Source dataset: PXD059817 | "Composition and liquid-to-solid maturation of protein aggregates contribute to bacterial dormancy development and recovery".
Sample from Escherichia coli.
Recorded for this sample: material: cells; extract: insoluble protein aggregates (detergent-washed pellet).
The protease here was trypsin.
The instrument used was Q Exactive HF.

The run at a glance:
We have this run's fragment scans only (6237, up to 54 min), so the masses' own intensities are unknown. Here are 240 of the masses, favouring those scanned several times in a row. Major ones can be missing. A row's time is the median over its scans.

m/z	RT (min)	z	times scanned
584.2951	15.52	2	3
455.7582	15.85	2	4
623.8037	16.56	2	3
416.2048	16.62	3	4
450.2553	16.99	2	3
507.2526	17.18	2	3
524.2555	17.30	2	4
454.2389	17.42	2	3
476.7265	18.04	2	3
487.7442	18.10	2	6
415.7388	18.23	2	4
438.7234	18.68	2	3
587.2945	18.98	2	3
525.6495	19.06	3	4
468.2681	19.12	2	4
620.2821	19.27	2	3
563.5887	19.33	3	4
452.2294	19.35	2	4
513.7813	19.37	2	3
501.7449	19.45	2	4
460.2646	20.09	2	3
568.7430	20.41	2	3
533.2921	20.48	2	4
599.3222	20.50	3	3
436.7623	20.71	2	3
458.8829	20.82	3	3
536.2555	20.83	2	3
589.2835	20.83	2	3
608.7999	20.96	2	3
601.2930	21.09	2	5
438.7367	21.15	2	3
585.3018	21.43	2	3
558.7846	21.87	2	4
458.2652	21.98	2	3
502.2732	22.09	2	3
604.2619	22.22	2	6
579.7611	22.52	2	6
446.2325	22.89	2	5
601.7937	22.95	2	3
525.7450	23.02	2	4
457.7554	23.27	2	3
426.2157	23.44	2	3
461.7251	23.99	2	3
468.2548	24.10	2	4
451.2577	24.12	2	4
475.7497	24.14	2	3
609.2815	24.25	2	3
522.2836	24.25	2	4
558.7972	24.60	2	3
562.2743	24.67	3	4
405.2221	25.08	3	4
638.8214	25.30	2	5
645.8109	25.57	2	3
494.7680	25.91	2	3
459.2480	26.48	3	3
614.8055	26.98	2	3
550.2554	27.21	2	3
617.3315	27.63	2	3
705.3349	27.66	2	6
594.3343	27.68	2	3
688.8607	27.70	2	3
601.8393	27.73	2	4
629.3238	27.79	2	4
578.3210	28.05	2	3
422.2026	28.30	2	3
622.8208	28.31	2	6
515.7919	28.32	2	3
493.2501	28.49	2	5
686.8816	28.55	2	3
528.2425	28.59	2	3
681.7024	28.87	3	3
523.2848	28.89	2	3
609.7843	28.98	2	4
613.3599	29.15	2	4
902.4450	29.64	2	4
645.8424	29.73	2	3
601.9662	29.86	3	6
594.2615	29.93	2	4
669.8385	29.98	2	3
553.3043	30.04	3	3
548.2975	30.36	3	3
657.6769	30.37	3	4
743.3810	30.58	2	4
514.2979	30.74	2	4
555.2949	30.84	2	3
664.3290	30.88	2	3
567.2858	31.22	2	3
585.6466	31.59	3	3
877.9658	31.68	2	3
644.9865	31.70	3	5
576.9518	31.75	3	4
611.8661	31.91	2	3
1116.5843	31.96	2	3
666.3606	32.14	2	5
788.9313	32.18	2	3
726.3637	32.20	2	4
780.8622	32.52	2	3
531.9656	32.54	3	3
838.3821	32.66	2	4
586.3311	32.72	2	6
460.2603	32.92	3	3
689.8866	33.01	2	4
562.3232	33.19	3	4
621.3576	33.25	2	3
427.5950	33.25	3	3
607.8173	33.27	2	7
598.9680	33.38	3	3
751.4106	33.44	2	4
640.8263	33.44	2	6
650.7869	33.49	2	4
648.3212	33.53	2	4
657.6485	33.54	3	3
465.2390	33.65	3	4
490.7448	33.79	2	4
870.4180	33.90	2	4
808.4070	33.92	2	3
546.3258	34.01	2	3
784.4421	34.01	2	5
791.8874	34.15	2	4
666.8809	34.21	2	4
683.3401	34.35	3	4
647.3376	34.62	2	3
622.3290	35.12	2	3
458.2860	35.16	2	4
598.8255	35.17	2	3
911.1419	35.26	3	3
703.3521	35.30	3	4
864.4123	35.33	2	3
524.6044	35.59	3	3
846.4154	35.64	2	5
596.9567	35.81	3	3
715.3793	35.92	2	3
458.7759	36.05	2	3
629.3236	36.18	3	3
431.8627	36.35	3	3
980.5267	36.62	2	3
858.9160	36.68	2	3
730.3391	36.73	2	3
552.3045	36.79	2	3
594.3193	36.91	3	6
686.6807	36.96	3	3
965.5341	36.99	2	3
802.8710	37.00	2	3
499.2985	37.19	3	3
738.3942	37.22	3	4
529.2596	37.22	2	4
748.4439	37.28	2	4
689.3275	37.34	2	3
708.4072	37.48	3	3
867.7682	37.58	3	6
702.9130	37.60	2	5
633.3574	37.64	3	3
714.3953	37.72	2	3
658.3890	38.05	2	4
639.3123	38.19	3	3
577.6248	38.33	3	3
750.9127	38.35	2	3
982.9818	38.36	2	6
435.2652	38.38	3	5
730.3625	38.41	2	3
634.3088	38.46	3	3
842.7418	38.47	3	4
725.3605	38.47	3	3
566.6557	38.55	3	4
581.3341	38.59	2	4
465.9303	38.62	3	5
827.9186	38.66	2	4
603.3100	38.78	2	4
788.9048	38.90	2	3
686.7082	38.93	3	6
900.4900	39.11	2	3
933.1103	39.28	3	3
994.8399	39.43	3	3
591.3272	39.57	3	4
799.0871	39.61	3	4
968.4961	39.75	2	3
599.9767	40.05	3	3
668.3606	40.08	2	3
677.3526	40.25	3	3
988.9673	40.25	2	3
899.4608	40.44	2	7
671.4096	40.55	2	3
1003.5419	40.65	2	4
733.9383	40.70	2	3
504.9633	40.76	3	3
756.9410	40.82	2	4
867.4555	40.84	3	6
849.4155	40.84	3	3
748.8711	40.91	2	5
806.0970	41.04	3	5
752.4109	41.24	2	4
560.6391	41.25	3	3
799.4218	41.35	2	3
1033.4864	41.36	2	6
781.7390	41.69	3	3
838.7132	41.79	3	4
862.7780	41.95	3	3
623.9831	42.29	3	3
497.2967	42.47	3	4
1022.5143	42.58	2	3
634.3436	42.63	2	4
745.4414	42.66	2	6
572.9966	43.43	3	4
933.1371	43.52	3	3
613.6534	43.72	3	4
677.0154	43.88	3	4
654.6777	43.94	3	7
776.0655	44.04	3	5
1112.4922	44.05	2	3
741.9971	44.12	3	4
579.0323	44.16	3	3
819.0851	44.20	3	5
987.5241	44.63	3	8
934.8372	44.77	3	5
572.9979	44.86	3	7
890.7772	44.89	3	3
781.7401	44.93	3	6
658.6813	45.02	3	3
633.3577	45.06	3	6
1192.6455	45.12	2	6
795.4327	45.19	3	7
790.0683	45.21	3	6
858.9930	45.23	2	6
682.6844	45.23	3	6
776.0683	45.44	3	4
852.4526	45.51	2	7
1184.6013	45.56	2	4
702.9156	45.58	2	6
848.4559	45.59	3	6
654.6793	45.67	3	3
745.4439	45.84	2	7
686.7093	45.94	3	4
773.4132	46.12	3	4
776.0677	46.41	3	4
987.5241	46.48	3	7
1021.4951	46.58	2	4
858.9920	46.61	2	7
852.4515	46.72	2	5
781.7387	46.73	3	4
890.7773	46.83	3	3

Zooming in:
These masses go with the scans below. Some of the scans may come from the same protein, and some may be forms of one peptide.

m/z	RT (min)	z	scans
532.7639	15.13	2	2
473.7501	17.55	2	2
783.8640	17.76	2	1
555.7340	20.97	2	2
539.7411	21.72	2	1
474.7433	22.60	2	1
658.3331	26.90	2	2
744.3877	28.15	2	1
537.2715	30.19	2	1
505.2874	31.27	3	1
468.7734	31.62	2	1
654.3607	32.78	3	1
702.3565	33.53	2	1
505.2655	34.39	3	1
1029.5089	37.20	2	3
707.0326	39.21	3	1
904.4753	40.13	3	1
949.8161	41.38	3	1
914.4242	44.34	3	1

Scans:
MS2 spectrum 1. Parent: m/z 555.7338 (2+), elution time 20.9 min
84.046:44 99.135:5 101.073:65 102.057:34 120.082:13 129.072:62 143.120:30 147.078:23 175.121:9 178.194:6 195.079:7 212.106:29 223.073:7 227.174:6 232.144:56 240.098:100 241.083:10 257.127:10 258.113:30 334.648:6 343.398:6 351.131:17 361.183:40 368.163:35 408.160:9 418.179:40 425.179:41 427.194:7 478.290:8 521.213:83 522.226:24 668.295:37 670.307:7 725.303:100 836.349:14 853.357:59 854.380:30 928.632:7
Labelled peaks: {"175.121": "y(1) +R", "232.144": "y(2) +G", "361.183": "y(3) +E", "521.213": "y(4) +C[Carbamidomethyl]", "668.295": "y(5) +F", "334.648": "y(5) 2+", "725.303": "y(6) +G", "853.357": "y(7) +Q", "427.194": "y(7) 2+", "258.113": "b(2) +EQ", "836.349": "y(7)-NH3", "418.179": "y(7)-H2O 2+", "240.098": "b(2)-H2O", "241.083": "b(2)-NH3", "368.163": "b(3)-H2O", "425.179": "b(4)-H2O", "102.057": "a(1)", "257.127": "int QQ", "84.046": "E-H2O immonium", "101.073": "Q immonium", "120.082": "F immonium"}
Hits:
1. EQQGFC[Carbamidomethyl]EGR	0.99
From: Transcription elongation factor GreA (greA, P0A6W7)

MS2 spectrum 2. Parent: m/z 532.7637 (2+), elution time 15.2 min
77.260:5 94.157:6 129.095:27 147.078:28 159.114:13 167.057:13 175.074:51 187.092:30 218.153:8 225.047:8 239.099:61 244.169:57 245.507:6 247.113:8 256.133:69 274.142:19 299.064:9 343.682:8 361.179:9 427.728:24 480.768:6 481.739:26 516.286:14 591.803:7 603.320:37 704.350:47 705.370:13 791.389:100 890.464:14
Labelled peaks: {"244.169": "y(2) +PK", "516.286": "y(6)", "603.320": "y(7) +S", "704.350": "y(8) +T", "791.389": "y(9) +S", "890.464": "y(10) +V", "175.074": "b(2) +SS", "274.142": "b(3) +V", "361.179": "b(4) +S", "343.682": "y(8)-H2O 2+", "256.133": "b(3)-H2O", "147.078": "a(2)"}
Hits:
1. SSVSTSGSGAPK	0.99
From: L-arabinose transport system permease protein AraH (araH, P0AE26)

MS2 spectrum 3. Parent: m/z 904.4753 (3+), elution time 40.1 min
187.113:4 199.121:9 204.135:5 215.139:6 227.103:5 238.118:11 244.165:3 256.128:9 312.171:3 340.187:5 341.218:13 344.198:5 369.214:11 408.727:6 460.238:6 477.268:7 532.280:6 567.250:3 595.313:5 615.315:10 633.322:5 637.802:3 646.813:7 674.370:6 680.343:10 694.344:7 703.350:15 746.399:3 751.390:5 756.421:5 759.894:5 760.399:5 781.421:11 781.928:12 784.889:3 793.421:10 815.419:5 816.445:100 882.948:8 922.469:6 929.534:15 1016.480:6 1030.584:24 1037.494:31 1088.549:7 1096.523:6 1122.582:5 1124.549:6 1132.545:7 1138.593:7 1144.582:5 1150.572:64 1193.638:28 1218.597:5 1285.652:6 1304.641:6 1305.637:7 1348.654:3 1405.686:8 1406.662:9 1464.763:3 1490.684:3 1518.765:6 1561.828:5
Labelled peaks: {"204.135": "y(2) +GK", "477.268": "y(5) +SSV", "816.445": "y(8) +PEI", "408.727": "y(8) 2+", "929.534": "y(9) +I", "1030.584": "y(10) +T", "1193.638": "y(11) +Y", "1561.828": "y(15)", "781.421": "y(15) 2+", "567.250": "b(6)", "680.343": "b(7) +L", "793.421": "b(8) +I", "922.469": "b(9) +E", "1037.494": "b(10) +D", "1150.572": "b(11) +I", "1348.654": "b(13) +PT", "1405.686": "b(14) +G", "703.350": "b(14) 2+", "1518.765": "b(15) +I", "759.894": "b(15) 2+", "460.238": "y(5)-NH3", "1132.545": "b(11)-H2O", "615.315": "b(12)-H2O 2+", "694.344": "b(14)-H2O 2+", "882.948": "b(17)-H2O 2+", "1122.582": "a(11)", "215.139": "int TI", "227.103": "int PE", "238.118": "int PTG-H2O", "256.128": "int PTG", "340.187": "int IPE", "369.214": "int IPTG", "532.280": "int PTGIY", "633.322": "int PTGIYT", "760.399": "b(15) 2+ iso1", "781.928": "y(15) 2+ iso1"}
Hits:
1. GEATAHLIEDIPTGIYTIPEISSVGK	0.99
From: Soluble pyridine nucleotide transhydrogenase (sthA, Q8X727)

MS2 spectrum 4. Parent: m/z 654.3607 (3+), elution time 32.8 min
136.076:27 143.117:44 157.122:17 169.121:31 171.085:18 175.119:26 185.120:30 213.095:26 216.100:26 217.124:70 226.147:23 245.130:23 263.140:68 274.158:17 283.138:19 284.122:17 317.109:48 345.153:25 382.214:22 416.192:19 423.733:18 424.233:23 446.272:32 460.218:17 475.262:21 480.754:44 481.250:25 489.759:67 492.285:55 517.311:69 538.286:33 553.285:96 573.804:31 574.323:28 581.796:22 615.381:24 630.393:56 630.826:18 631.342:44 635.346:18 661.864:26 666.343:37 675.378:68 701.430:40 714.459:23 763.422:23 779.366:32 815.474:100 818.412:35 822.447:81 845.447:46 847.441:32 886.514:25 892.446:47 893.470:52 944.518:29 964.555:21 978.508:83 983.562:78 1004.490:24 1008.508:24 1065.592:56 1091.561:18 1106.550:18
Labelled peaks: {"175.119": "y(1) +R", "446.272": "y(4) +GTL", "517.311": "y(5) +A", "630.393": "y(6) +L", "701.430": "y(7) +A", "815.474": "y(8) +N", "886.514": "y(9) +A", "983.562": "y(10) +P", "492.285": "y(10) 2+", "635.346": "y(13) 2+ +ATN", "763.422": "b(7)", "382.214": "b(7) 2+", "978.508": "b(9) +TN", "489.759": "b(9) 2+", "538.286": "b(10) 2+ +P", "573.804": "b(11) 2+ +A", "630.826": "b(12) 2+ +N", "666.343": "b(13) 2+ +A", "847.441": "b(8)-NH3", "423.733": "b(8)-H2O 2+", "480.754": "b(9)-H2O 2+", "481.250": "b(9)-NH3 2+", "216.100": "int TN", "283.138": "int NPA"}
Hits:
1. HRDLLGATNPANALAGTLR	0.99
From: Nucleoside diphosphate kinase (ndk, P0A764)
Probable second peptide in the scan: FGPDAFTVQATR, 2+, precursor 655.33. Ions: y(4) 475.262, y(6) 675.378, y(7) 822.447, y(9) 1008.508

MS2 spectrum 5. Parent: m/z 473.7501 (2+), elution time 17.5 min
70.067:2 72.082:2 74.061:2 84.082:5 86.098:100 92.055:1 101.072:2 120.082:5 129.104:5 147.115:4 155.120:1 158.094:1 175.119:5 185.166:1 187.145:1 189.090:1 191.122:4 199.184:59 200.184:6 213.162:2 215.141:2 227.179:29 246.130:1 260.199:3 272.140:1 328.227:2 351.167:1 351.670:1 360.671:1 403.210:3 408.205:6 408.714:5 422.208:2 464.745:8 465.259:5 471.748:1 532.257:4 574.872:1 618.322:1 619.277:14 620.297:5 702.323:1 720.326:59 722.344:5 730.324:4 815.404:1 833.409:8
Labelled peaks: {"175.119": "y(1) +R", "403.210": "y(3) +NN", "532.257": "y(4) +E", "619.277": "y(5) +S", "720.326": "y(6) +T", "360.671": "y(6) 2+", "833.409": "y(7) +L", "227.179": "b(2) +IL", "328.227": "b(3) +T", "158.094": "y(1)-NH3", "272.140": "y(2)-NH3", "702.323": "y(6)-H2O", "351.670": "y(6)-H2O 2+", "815.404": "y(7)-H2O", "408.205": "y(7)-H2O 2+", "199.184": "a(2)", "464.745": "prec-H2O 2+", "187.145": "int LT-CO", "189.090": "int TS", "215.141": "int LT", "74.061": "T immonium", "86.098": "L/I immonium"}
Hits:
1. ILTSENNR	0.99
From: Riboflavin synthase (ribC, P0AFU8)

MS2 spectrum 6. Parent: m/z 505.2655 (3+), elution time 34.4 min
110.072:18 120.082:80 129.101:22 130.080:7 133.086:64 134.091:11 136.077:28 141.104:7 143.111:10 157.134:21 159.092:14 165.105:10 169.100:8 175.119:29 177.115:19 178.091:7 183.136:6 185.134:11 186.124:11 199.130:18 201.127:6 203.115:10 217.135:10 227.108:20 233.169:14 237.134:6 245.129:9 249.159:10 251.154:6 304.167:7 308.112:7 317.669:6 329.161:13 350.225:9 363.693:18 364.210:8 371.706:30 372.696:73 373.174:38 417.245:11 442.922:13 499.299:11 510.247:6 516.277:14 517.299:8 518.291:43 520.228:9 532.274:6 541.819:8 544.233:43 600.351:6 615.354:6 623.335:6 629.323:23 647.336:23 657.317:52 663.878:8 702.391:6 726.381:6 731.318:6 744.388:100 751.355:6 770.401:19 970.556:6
Labelled peaks: {"175.119": "y(1) +R", "417.245": "y(3) +LE", "518.291": "y(4) +T", "647.336": "y(5) +E", "744.388": "y(6) +P", "372.696": "y(6) 2+", "970.556": "y(8) +LI", "544.233": "b(4)", "657.317": "b(5) +L", "329.161": "b(5) 2+", "770.401": "b(6) +I", "629.323": "y(5)-H2O", "726.381": "y(6)-H2O", "363.693": "y(6)-H2O 2+", "237.134": "int VH", "510.247": "int C[Carbamidomethyl]VHL", "110.072": "H immonium", "120.082": "F immonium"}
Hits:
1. FC[Carbamidomethyl]VHLIPETLER	0.99
From: Riboflavin synthase (ribC, P0AFU8)

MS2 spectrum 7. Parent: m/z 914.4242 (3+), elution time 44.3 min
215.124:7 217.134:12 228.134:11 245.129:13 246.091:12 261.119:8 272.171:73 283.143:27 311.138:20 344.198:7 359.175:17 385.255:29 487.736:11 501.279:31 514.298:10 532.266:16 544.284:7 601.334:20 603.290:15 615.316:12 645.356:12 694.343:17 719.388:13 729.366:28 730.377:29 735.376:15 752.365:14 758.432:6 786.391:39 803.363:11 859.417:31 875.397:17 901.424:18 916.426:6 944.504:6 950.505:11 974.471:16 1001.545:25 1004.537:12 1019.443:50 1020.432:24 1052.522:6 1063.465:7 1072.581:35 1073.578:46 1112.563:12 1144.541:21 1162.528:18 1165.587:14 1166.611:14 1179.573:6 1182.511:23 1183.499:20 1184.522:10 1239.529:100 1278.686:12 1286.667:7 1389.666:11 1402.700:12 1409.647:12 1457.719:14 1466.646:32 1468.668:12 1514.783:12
Labelled peaks: {"272.171": "y(2) +PR", "385.255": "y(3) +L", "514.298": "y(4) +E", "601.334": "y(5) +S", "730.377": "y(6) +E", "859.417": "y(7) +E", "1019.443": "y(8) +C[Carbamidomethyl]", "1182.511": "y(9) +Y", "1239.529": "y(10) +G", "1409.647": "y(12) +GI", "1466.646": "y(13) +G", "532.266": "b(5)", "603.290": "b(6) +A", "803.363": "b(8) +EA", "1063.465": "b(10) +ME", "1162.528": "b(11) +V", "1389.666": "b(14) +LGG", "217.134": "int PF-CO", "228.134": "int LGG", "245.129": "int PF", "344.198": "int PFV", "615.316": "int PFVAEA"}
Hits:
1. GMPFVAEAMEVLGGIGYC[Carbamidomethyl]EESELPR	0.99
From: Putative acyl-CoA dehydrogenase AidB (aidB, P33224)

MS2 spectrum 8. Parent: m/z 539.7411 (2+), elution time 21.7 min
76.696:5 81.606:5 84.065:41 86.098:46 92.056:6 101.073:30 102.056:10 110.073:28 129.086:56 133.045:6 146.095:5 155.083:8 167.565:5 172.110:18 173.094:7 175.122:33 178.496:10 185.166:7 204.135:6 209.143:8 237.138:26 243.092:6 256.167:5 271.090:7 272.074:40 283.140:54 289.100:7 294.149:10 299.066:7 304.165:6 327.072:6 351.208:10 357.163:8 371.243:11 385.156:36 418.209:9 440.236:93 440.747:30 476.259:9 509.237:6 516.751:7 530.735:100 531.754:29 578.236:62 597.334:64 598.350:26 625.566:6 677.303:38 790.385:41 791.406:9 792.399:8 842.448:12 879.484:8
Labelled peaks: {"175.122": "y(1) +R", "304.165": "y(2) +E", "418.209": "y(3) +N", "578.236": "y(4) +C[Carbamidomethyl]", "677.303": "y(5) +V", "790.385": "y(6) +L", "289.100": "b(2) +QC[Carbamidomethyl]", "271.090": "b(2)-H2O", "272.074": "b(2)-NH3", "385.156": "b(3)-NH3", "101.073": "a(1)", "530.735": "prec-H2O 2+", "86.098": "L/I immonium", "102.056": "E immonium", "133.045": "C(cam) immonium"}
Hits:
1. QC[Carbamidomethyl]LVC[Carbamidomethyl]NER	0.99
From: Transcriptional repressor NrdR (nrdR, P0A8D2)

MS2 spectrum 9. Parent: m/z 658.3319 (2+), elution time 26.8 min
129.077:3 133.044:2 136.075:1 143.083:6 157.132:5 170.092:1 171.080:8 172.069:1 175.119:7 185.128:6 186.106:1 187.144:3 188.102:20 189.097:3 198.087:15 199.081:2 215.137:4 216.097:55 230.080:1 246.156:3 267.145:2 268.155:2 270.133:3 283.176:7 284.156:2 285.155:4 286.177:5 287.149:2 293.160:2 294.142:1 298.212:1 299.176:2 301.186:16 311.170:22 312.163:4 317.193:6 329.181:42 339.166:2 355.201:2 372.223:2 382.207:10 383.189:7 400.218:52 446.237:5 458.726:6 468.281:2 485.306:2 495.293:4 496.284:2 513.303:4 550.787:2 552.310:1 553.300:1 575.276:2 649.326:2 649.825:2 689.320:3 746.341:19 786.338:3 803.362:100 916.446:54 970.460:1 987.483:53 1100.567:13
Labelled peaks: {"175.119": "y(1) +R", "246.156": "y(2) +A", "317.193": "y(3) +A", "446.237": "y(4) +E", "575.276": "y(5) +E", "689.320": "y(6) +N", "746.341": "y(7) +G", "803.362": "y(8) +G", "916.446": "y(9) +I", "458.726": "y(9) 2+", "987.483": "y(10) +A", "1100.567": "y(11) +L", "550.787": "y(11) 2+", "216.097": "b(2) +NT", "329.181": "b(3) +L", "400.218": "b(4) +A", "513.303": "b(5) +I", "786.338": "y(8)-NH3", "970.460": "y(10)-NH3", "198.087": "b(2)-H2O", "311.170": "b(3)-H2O", "382.207": "b(4)-H2O", "383.189": "b(4)-NH3", "495.293": "b(5)-H2O", "552.310": "b(6)-H2O", "553.300": "b(6)-NH3", "188.102": "a(2)", "301.186": "a(3)", "372.223": "a(4)", "485.306": "a(5)", "649.326": "prec-H2O 2+", "649.825": "prec-NH3 2+", "143.083": "int AA", "157.132": "int LA-CO", "172.069": "int GN", "185.128": "int LA", "187.144": "int TL-CO", "215.137": "int TL", "286.177": "int TLA", "298.212": "int LAI"}
Hits:
1. NTLAIGGNEEAAR	0.99
From: L-arabinose transport system permease protein AraH (araH, P0AE26)

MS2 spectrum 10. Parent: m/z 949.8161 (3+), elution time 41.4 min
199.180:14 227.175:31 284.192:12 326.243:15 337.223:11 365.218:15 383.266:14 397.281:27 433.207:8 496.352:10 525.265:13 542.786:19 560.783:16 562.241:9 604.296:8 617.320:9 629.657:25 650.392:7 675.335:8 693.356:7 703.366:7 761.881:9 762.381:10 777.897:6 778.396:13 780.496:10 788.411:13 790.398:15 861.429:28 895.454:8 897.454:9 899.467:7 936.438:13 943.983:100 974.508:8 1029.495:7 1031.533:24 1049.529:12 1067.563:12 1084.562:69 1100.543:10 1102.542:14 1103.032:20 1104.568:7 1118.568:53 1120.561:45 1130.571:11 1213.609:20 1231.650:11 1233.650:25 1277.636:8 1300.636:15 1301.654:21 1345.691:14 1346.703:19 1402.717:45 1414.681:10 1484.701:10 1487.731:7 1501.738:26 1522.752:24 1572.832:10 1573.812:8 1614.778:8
Labelled peaks: {"433.207": "y(3) +EER", "562.241": "y(4) +E", "675.335": "y(5) +L", "788.411": "y(6) +L", "1084.562": "y(9) +PAQ", "542.786": "y(9) 2+", "1213.609": "y(10) +E", "1300.636": "y(11) +S", "1414.681": "y(12) +N", "1501.738": "y(13) +S", "1614.778": "y(14) +I", "693.356": "b(6)", "936.438": "b(8) +EN", "1049.529": "b(9) +L", "525.265": "b(9) 2+", "1120.561": "b(10) +A", "560.783": "b(10) 2+", "1233.650": "b(11) +I", "617.320": "b(11) 2+", "1484.701": "y(13)-NH3", "1031.533": "b(9)-H2O", "1102.542": "b(10)-H2O"}
Hits:
1. ELHALEENLAIISNSEPAQLLEEER	0.98
From: UPF0229 protein YeaH (yeaH, Q8XDT8)
Probable second peptide in the scan: ILVAVGNISGIASVDDQVK, 2+, precursor 949.53. Ions: b(2) 227.175, b(3) 326.243, b(4) 397.281, b(5) 496.352, y(5) 604.296, y(6) 703.366, b(8) 780.496, y(7) 790.398, y(8) 861.429, y(9) 974.508, y(11) 1118.568, y(12) 1231.650, y(13) 1345.691, y(14) 1402.717

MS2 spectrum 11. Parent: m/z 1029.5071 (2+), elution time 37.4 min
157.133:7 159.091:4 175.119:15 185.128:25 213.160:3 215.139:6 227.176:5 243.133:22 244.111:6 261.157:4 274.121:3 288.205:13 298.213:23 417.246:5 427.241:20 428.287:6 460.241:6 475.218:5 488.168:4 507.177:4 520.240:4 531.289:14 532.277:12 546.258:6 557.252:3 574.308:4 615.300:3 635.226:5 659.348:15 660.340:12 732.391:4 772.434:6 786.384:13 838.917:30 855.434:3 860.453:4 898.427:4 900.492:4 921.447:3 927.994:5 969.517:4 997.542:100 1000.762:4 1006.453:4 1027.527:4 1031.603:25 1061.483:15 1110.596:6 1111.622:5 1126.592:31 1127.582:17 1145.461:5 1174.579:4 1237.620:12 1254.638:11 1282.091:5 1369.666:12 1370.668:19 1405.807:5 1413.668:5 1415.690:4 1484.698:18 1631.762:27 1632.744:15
Labelled peaks: {"175.119": "y(1) +R", "288.205": "y(2) +I", "417.246": "y(3) +E", "531.289": "y(4) +N", "659.348": "y(5) +Q", "772.434": "y(6) +L", "900.492": "y(7) +Q", "997.542": "y(8) +P", "1126.592": "y(9) +E", "1254.638": "y(10) +Q", "1369.666": "y(11) +D", "1484.698": "y(12) +D", "1631.762": "y(13) +F", "185.128": "b(2) +AL", "298.213": "b(3) +L", "1061.483": "b(9)", "1237.620": "y(10)-NH3", "157.133": "a(2)", "215.139": "int LE-CO", "227.176": "int LL", "243.133": "int LE", "507.177": "int EFDD", "1370.668": "y(11) iso1"}
Hits:
1. ALLEFDDQEPQLQNEIR	0.99
From: Phosphoenolpyruvate synthase (ppsA, P23538)

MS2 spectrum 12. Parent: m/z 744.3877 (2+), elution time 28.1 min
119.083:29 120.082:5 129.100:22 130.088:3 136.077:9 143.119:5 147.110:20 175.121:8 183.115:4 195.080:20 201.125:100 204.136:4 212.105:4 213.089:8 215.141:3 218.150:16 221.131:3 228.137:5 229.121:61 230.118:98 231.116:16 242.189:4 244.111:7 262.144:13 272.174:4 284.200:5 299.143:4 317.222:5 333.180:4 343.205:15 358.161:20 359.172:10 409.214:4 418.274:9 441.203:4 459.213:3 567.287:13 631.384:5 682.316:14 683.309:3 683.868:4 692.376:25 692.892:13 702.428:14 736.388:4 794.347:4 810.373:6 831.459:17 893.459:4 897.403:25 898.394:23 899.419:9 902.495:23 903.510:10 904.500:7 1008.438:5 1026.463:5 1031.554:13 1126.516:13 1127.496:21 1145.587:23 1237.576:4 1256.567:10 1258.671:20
Labelled peaks: {"147.110": "y(1) +K", "218.150": "y(2) +A", "317.222": "y(3) +V", "418.274": "y(4) +T", "631.384": "y(6) +NV", "702.428": "y(7) +A", "831.459": "y(8) +E", "902.495": "y(9) +A", "1031.554": "y(10) +E", "1145.587": "y(11) +N", "1258.671": "y(12) +L", "230.118": "b(2) +TQ", "343.205": "b(3) +L", "130.088": "y(1)-NH3", "201.125": "y(2)-NH3", "212.105": "b(2)-H2O", "213.089": "b(2)-NH3", "228.137": "int LN"}
Hits:
1. TQLNEAEANVTVAK	0.99
From: Multidrug resistance protein MdtE (mdtE, Q8X4L0)

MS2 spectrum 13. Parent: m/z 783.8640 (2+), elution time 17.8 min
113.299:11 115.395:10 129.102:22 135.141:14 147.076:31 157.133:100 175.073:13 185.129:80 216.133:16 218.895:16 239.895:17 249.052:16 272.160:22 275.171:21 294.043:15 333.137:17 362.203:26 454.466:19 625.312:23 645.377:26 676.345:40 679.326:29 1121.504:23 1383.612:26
Labelled peaks: {"147.076": "y(1) +Q", "275.171": "y(2) +K", "362.203": "y(3) +S", "679.326": "y(6) +STE", "1121.504": "y(10)", "185.129": "b(2) +AI", "272.160": "b(3) +S", "157.133": "a(2)", "216.133": "int SK"}
Hits:
1. AISSSQENASTESKQ	0.99
From: Multidrug resistance protein MdtE (mdtE, Q8X4L0)

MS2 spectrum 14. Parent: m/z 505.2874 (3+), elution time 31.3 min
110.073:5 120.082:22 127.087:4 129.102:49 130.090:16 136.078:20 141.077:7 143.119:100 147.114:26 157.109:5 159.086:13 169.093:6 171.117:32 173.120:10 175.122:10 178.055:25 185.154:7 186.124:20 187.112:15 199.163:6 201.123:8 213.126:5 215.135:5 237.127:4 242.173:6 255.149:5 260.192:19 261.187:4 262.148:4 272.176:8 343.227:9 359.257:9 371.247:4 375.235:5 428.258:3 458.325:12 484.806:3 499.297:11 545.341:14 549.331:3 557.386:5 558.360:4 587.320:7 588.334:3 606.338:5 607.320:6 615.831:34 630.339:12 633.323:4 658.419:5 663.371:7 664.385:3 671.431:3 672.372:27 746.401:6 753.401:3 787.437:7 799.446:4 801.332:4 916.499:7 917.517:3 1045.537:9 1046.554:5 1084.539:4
Labelled peaks: {"147.114": "y(1) +K", "260.192": "y(2) +I", "458.325": "y(4) +VV", "916.499": "y(8)", "1045.537": "y(9) +E", "587.320": "y(10) 2+ +K", "615.831": "y(11) 2+ +G", "672.372": "y(12) 2+ +I", "129.102": "y(1)-H2O", "607.320": "y(11)-NH3 2+", "663.371": "y(12)-H2O 2+", "143.119": "a(2)"}
Hits:
1. GLIGKEEDDVVVIK	0.99
From: Transcription elongation factor GreA (greA, P0A6W7)

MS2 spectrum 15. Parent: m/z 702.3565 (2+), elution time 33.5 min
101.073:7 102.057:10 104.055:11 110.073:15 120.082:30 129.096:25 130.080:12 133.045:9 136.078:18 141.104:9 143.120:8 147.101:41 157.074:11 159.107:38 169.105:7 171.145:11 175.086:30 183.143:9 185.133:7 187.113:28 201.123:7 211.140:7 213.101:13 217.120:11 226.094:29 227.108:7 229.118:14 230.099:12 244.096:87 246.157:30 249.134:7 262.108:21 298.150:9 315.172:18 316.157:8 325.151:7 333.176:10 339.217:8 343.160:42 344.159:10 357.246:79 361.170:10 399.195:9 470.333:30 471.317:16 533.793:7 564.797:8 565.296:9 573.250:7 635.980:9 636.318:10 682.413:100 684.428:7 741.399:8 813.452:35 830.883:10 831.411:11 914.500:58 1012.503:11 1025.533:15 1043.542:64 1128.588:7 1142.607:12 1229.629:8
Labelled peaks: {"357.246": "y(3) +PLK", "470.333": "y(4) +L", "682.413": "y(6) +PD", "813.452": "y(7) +M", "914.500": "y(8) +T", "1043.542": "y(9) +E", "1142.607": "y(10) +V", "1229.629": "y(11) +S", "361.170": "b(4)", "1025.533": "y(9)-H2O", "244.096": "b(3)-H2O", "343.160": "b(4)-H2O", "573.250": "b(6)-H2O", "333.176": "a(4)", "201.123": "int VE-CO", "229.118": "int VE", "104.055": "M immonium"}
Hits:
1. SSSVETMPDLPLK	0.99
From: Phosphoenolpyruvate synthase (ppsA, P23538)

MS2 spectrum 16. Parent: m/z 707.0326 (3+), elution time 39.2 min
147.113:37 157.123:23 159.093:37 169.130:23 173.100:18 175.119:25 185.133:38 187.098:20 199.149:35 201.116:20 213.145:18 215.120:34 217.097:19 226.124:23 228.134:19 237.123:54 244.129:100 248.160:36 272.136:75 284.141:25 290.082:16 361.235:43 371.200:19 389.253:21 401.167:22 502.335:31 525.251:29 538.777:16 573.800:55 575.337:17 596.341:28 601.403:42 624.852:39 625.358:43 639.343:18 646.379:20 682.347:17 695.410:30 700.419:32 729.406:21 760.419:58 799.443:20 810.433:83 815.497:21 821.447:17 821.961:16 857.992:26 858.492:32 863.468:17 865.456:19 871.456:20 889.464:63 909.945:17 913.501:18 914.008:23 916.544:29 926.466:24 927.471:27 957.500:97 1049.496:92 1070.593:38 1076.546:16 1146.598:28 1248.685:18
Labelled peaks: {"147.113": "y(1) +K", "248.160": "y(2) +T", "575.337": "y(5) +DVI", "646.379": "y(6) +A", "760.419": "y(7) +N", "889.464": "y(8) +E", "1049.496": "y(9) +C[Carbamidomethyl]", "525.251": "y(9) 2+", "596.341": "b(6)", "695.410": "b(7) +V", "810.433": "b(8) +D", "957.500": "b(9) +F", "1070.593": "b(10) +L", "871.456": "y(8)-H2O", "927.471": "b(17)-H2O 2+"}
Hits:
1. KPDAALVDFLC[Carbamidomethyl]ENADVITK	0.90
From: N-acetylglucosamine-6-phosphate deacetylase (nagA, P0AF19)

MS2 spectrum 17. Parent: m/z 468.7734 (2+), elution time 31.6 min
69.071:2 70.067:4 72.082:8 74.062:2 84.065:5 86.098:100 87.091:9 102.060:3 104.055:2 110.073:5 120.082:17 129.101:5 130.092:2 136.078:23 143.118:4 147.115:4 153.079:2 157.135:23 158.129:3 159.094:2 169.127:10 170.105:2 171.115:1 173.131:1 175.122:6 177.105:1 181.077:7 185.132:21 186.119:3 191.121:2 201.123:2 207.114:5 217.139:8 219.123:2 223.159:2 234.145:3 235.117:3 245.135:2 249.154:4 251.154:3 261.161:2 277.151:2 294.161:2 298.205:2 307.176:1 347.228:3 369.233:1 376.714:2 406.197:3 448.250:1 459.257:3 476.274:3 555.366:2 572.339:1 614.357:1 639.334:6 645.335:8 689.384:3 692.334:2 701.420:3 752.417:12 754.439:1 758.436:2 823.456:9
Labelled peaks: {"147.115": "y(1) +K", "234.145": "y(2) +S", "347.228": "y(3) +L", "476.274": "y(4) +E", "639.334": "y(5) +Y", "752.417": "y(6) +L", "376.714": "y(6) 2+", "823.456": "y(7) +A", "185.132": "b(2) +IA", "129.101": "y(1)-H2O", "157.135": "a(2)", "201.123": "int LS", "406.197": "int LYE", "86.098": "L/I immonium", "136.078": "Y immonium"}
Hits:
1. IALYELSK	0.99
From: Transcription antitermination protein NusB (nusB, P0A782)

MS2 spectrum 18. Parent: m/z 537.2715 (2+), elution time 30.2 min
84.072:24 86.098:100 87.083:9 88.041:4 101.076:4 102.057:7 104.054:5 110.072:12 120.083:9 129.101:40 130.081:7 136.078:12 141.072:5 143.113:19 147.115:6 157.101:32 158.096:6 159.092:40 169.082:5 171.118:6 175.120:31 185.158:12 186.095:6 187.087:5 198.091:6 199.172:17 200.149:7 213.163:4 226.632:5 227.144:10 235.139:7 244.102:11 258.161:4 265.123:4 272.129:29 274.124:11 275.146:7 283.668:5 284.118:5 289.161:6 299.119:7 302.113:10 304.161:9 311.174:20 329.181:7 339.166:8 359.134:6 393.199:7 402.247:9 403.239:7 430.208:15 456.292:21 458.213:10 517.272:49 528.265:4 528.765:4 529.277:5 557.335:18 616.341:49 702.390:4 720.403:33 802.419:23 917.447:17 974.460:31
Labelled peaks: {"175.120": "y(1) +R", "304.161": "y(2) +E", "517.272": "y(4) +NV", "616.341": "y(5) +V", "802.419": "y(6) +W", "917.447": "y(7) +D", "974.460": "y(8) +G", "393.199": "y(6)-NH3 2+", "129.101": "a(2)", "528.265": "prec-H2O 2+", "359.134": "int GDW", "159.092": "W immonium", "528.765": "prec-H2O 2+ iso1"}
Hits:
1. VGDWVNVER	0.99
From: Riboflavin synthase (ribC, P0AFU8)

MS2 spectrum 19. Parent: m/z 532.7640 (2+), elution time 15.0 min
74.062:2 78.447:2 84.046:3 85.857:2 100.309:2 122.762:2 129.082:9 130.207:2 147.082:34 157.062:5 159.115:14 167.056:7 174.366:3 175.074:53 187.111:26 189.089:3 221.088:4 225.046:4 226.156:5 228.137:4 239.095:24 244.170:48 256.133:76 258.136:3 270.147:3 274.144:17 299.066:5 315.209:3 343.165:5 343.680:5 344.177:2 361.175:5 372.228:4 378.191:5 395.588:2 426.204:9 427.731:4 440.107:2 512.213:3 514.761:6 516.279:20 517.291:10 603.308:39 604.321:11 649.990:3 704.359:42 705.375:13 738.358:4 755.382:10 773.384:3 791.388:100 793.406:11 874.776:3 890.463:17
The same precursor as scan 2 and at about the same time. Shared peaks include that scan's b(3), b(4), y(2), y(6), y(7), y(8), y(9) and y(10).
Labelled peaks: {"244.170": "y(2) +PK", "315.209": "y(3) +A", "372.228": "y(4) +G", "516.279": "y(6) +GS", "603.308": "y(7) +S", "704.359": "y(8) +T", "791.388": "y(9) +S", "890.463": "y(10) +V", "175.074": "b(2) +SS", "274.144": "b(3) +V", "361.175": "b(4) +S", "226.156": "y(2)-H2O", "343.680": "y(8)-H2O 2+", "344.177": "y(8)-NH3 2+", "773.384": "y(9)-H2O", "157.062": "b(2)-H2O", "256.133": "b(3)-H2O", "343.165": "b(4)-H2O", "159.115": "int SV-CO", "187.111": "int SV", "189.089": "int ST", "74.062": "T immonium"}
Hits:
1. SSVSTSGSGAPK	0.99
From: L-arabinose transport system permease protein AraH (araH, P0AE26)

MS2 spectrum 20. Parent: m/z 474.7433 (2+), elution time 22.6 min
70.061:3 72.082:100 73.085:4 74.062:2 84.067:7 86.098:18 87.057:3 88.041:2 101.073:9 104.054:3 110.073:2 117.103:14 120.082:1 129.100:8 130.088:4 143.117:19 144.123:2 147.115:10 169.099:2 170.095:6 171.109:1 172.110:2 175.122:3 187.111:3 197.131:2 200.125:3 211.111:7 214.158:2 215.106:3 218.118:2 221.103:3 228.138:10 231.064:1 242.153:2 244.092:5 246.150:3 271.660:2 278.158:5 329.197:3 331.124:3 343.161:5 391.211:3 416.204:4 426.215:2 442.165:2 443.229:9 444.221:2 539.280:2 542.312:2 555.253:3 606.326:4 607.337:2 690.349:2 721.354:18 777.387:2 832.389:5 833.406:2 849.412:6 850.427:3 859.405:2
Labelled peaks: {"147.115": "y(1) +K", "278.158": "y(2) +M", "606.326": "y(5) +SQL", "721.354": "y(6) +D", "849.412": "y(7) +Q", "228.138": "b(2) +VQ", "343.161": "b(3) +D", "130.088": "y(1)-NH3", "832.389": "y(7)-NH3", "416.204": "y(7)-H2O 2+", "211.111": "b(2)-NH3", "244.092": "int QD", "331.124": "int QDS", "72.082": "V immonium", "86.098": "L/I immonium", "104.054": "M immonium", "73.085": "V immonium iso1"}
Hits:
1. VQDSQLMK	0.98
From: Riboflavin synthase (ribC, P0AFU8)

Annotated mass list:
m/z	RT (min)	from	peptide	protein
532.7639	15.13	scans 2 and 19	SSVSTSGSGAPK	araH
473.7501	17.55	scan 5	ILTSENNR	ribC
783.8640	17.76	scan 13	AISSSQENASTESKQ	mdtE
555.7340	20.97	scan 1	EQQGFC[Carbamidomethyl]EGR	greA
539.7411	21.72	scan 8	QC[Carbamidomethyl]LVC[Carbamidomethyl]NER	nrdR
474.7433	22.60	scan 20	VQDSQLMK	ribC
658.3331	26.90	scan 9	NTLAIGGNEEAAR	araH
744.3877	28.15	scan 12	TQLNEAEANVTVAK	mdtE
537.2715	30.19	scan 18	VGDWVNVER	ribC
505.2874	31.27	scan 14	GLIGKEEDDVVVIK	greA
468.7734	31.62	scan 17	IALYELSK	nusB
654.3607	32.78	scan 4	HRDLLGATNPANALAGTLR	ndk
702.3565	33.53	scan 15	SSSVETMPDLPLK	ppsA
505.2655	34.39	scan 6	FC[Carbamidomethyl]VHLIPETLER	ribC
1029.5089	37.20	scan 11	ALLEFDDQEPQLQNEIR	ppsA
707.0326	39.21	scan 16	KPDAALVDFLC[Carbamidomethyl]ENADVITK	nagA
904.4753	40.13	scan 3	GEATAHLIEDIPTGIYTIPEISSVGK	sthA
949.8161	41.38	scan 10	ELHALEENLAIISNSEPAQLLEEER	yeaH
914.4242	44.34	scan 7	GMPFVAEAMEVLGGIGYC[Carbamidomethyl]EESELPR	aidB

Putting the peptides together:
- Scans 1 and 14: 2 peptides of Transcription elongation factor GreA (greA, P0A6W7). These scans cover residues 53-61 and 129-142 of its 158 residues.
- Scans 2, 9 and 19: 2 peptides of L-arabinose transport system permease protein AraH (araH, P0AE26). These scans cover residues 2-13 and 199-211 of its 328 residues.
- Scans 5, 6, 18 and 20: 4 peptides of Riboflavin synthase (ribC, P0AFU8). These scans cover residues 78-86, 112-119, 125-132 and 157-168 of its 213 residues.
- Scans 11 and 15: 2 peptides of Phosphoenolpyruvate synthase (ppsA, P23538). These scans cover residues 473-485 and 526-542 of its 792 residues.
- Scans 12 and 13: 2 peptides of Multidrug resistance protein MdtE (mdtE, Q8X4L0). These scans cover residues 144-157 and 371-385 of its 385 residues.